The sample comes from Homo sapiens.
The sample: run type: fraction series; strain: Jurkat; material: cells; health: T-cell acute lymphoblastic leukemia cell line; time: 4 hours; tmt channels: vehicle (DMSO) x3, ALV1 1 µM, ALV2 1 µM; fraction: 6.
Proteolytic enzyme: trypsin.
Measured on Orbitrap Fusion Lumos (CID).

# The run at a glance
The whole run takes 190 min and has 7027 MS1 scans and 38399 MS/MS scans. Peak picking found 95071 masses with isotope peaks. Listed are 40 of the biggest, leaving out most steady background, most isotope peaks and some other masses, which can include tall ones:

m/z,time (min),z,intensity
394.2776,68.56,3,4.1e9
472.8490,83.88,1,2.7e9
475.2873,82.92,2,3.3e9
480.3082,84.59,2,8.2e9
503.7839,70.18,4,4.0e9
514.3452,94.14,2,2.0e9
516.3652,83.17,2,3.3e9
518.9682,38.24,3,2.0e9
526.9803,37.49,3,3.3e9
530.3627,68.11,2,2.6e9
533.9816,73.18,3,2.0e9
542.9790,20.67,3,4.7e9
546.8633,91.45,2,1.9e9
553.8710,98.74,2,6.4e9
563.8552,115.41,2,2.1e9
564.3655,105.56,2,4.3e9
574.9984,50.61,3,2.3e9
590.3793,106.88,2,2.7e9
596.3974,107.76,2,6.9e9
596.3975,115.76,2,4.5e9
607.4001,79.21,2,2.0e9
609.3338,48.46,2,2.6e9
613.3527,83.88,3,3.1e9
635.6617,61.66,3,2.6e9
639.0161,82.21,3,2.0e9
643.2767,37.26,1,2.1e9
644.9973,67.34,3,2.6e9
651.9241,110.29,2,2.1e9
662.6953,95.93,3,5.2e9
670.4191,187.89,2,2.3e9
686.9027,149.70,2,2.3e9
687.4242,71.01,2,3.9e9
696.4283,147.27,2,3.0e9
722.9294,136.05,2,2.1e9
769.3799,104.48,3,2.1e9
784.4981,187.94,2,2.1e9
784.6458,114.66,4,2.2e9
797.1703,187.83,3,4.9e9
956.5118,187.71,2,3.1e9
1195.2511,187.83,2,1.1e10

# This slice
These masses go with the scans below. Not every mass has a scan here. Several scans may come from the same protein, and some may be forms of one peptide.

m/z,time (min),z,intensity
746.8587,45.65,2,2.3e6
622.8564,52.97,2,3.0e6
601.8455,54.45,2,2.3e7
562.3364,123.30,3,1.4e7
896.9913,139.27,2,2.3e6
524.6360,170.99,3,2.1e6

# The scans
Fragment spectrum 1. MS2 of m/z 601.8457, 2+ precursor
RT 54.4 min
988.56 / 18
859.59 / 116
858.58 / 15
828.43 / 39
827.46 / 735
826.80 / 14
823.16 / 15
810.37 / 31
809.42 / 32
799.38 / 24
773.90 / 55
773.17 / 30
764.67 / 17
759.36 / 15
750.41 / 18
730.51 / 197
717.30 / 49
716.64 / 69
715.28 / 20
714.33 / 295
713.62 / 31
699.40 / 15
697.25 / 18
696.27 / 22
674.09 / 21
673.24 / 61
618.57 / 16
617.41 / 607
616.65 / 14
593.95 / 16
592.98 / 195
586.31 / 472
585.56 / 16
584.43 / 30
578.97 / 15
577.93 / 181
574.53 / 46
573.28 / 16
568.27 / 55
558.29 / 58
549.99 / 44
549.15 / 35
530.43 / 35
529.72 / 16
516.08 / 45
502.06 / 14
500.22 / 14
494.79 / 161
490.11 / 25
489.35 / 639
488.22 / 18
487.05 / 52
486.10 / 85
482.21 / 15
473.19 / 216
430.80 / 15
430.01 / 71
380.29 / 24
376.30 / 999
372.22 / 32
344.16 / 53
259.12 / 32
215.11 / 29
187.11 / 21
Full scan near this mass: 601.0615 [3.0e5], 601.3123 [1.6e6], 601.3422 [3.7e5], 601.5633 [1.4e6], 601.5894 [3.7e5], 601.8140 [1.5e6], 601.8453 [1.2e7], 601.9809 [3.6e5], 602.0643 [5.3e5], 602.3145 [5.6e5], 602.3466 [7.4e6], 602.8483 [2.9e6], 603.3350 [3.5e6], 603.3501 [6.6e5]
Possible peptides:
1) DVEELQLK[TMT6plex]: 98%
Assigned peaks: a2 at 187.11, b2 at 215.11, b3 at 344.16, b4 at 473.19, y2 at 489.35, y6++ at 494.79, b5-H2O at 568.27, y3 at 617.41, b6 at 714.33, y4 at 730.51, b7-H2O at 809.42, b7-NH3 at 810.37, y6 at 988.56

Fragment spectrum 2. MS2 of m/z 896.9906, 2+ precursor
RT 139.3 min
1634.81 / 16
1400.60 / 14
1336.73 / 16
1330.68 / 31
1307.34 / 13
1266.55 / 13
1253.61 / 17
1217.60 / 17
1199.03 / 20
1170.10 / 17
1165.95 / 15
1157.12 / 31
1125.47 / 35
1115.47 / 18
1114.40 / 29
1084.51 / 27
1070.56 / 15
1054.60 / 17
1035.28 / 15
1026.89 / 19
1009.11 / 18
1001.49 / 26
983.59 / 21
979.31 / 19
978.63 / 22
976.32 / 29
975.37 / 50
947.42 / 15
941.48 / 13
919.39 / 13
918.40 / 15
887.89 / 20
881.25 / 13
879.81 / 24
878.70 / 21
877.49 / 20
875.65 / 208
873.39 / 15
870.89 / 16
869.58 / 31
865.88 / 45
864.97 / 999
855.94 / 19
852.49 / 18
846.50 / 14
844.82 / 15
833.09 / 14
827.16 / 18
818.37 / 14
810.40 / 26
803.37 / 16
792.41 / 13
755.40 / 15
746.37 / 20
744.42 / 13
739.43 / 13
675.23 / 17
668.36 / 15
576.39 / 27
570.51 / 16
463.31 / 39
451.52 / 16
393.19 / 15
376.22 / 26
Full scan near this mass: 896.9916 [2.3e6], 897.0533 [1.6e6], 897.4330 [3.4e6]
Possible peptides:
1) [TMT6plex]-YM[Oxidation]GAAAMYLISK[TMT6plex]: 90%
Assigned peaks: y2 at 463.31, y3 at 576.39, b6-H2O at 792.41, b6 at 810.40, b7 at 941.48, y6 at 983.59, y7 at 1054.60, b9 at 1217.60, b10 at 1330.68

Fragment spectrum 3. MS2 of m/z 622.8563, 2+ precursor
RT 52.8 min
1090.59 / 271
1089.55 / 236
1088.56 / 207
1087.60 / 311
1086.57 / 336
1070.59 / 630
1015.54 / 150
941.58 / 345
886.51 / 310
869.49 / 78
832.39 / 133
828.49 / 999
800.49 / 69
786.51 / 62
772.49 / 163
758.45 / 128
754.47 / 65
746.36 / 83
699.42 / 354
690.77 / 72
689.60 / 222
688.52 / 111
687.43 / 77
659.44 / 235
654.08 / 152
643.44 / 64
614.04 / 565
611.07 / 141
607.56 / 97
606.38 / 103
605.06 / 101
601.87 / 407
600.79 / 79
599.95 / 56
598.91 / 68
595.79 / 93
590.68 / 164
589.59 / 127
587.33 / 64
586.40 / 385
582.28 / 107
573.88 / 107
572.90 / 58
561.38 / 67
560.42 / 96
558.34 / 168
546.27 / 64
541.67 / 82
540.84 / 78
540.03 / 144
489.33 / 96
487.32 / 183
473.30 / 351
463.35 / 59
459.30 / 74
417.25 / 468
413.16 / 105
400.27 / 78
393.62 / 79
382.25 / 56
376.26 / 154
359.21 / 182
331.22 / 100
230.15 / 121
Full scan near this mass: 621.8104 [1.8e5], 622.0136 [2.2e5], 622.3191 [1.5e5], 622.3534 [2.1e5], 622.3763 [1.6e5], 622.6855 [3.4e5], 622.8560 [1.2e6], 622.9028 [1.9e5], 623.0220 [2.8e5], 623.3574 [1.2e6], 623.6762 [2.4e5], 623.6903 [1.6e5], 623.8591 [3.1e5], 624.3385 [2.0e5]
Possible peptides:
1) [TMT6plex]-EQVLELER: 99%
Assigned peaks: a1 at 331.22, b1 at 359.21, y3 at 417.25, a3 at 558.34, b4 at 699.42, y6 at 758.45, b5 at 828.49, y7-NH3 at 869.49, y7 at 886.51, b6 at 941.58, b7 at 1070.59

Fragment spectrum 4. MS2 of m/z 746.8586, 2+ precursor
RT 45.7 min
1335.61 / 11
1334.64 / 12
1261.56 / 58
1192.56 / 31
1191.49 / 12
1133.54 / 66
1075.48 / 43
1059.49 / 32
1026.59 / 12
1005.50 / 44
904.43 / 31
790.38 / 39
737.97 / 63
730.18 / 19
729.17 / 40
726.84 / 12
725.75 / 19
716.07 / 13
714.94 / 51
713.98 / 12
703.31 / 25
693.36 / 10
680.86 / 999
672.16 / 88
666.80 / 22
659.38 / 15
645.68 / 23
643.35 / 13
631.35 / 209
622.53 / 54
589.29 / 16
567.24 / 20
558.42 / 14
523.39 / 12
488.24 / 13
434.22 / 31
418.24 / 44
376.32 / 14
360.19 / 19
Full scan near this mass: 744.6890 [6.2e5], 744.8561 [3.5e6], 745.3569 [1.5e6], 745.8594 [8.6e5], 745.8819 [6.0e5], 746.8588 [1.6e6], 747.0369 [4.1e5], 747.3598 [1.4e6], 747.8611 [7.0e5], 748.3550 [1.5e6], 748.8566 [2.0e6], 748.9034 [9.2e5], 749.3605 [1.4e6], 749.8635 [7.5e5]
Possible peptides:
1) [TMT6plex]-GMPQM[Oxidation]NTQQVN: 95%
Assigned peaks: y3 at 360.19, b2 at 418.24, y4 at 488.24, y5 at 589.29, b4 at 643.35, y6 at 703.31, b5 at 790.38, b6 at 904.43, b7 at 1005.50, y9 at 1075.48, b8 at 1133.54, b9 at 1261.56

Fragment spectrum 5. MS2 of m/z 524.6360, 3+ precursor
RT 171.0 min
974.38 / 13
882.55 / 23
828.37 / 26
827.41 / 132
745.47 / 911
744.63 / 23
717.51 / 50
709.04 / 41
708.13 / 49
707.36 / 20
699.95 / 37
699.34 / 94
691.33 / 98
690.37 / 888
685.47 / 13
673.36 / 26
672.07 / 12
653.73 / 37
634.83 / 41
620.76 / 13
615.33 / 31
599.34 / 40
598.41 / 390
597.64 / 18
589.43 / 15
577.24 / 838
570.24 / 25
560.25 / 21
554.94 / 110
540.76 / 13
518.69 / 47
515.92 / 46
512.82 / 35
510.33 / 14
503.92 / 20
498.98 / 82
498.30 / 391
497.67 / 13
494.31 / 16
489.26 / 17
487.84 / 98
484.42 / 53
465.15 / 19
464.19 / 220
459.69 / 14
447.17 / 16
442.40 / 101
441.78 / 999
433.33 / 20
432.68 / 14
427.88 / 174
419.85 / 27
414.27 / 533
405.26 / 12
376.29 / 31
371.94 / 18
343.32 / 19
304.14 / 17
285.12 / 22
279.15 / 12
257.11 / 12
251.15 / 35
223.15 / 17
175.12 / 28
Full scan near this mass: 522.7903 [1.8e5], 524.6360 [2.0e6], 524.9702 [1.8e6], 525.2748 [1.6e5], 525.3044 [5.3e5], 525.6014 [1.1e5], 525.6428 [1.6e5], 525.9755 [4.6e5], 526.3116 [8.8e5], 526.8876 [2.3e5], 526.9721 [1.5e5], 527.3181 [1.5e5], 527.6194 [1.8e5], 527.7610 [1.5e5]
Possible peptides:
1) [TMT6plex]-IALAFHLLC[Carbamidomethyl]ER: 98%
Assigned peaks: y1 at 175.12, internal HL at 251.15, b6++ at 441.78, y3-NH3 at 447.17, y3 at 464.19, b7++ at 498.30, y4-NH3 at 560.25, b4 at 598.41, y10++ at 615.33, y5-NH3 at 673.36, y5 at 690.37, b5 at 745.47, y6 at 827.41, b6 at 882.55

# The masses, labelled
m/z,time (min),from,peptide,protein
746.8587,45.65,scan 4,[TMT6plex]-GMPQM[Oxidation]NTQQVN,CAPRIN1
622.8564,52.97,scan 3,[TMT6plex]-EQVLELER,CARD11
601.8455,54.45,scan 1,DVEELQLK[TMT6plex],CLIP1
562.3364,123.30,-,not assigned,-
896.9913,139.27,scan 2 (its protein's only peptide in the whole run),[TMT6plex]-YM[Oxidation]GAAAMYLISK[TMT6plex],PTGES2 (rests on one peptide)
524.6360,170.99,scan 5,[TMT6plex]-IALAFHLLC[Carbamidomethyl]ER,SETD3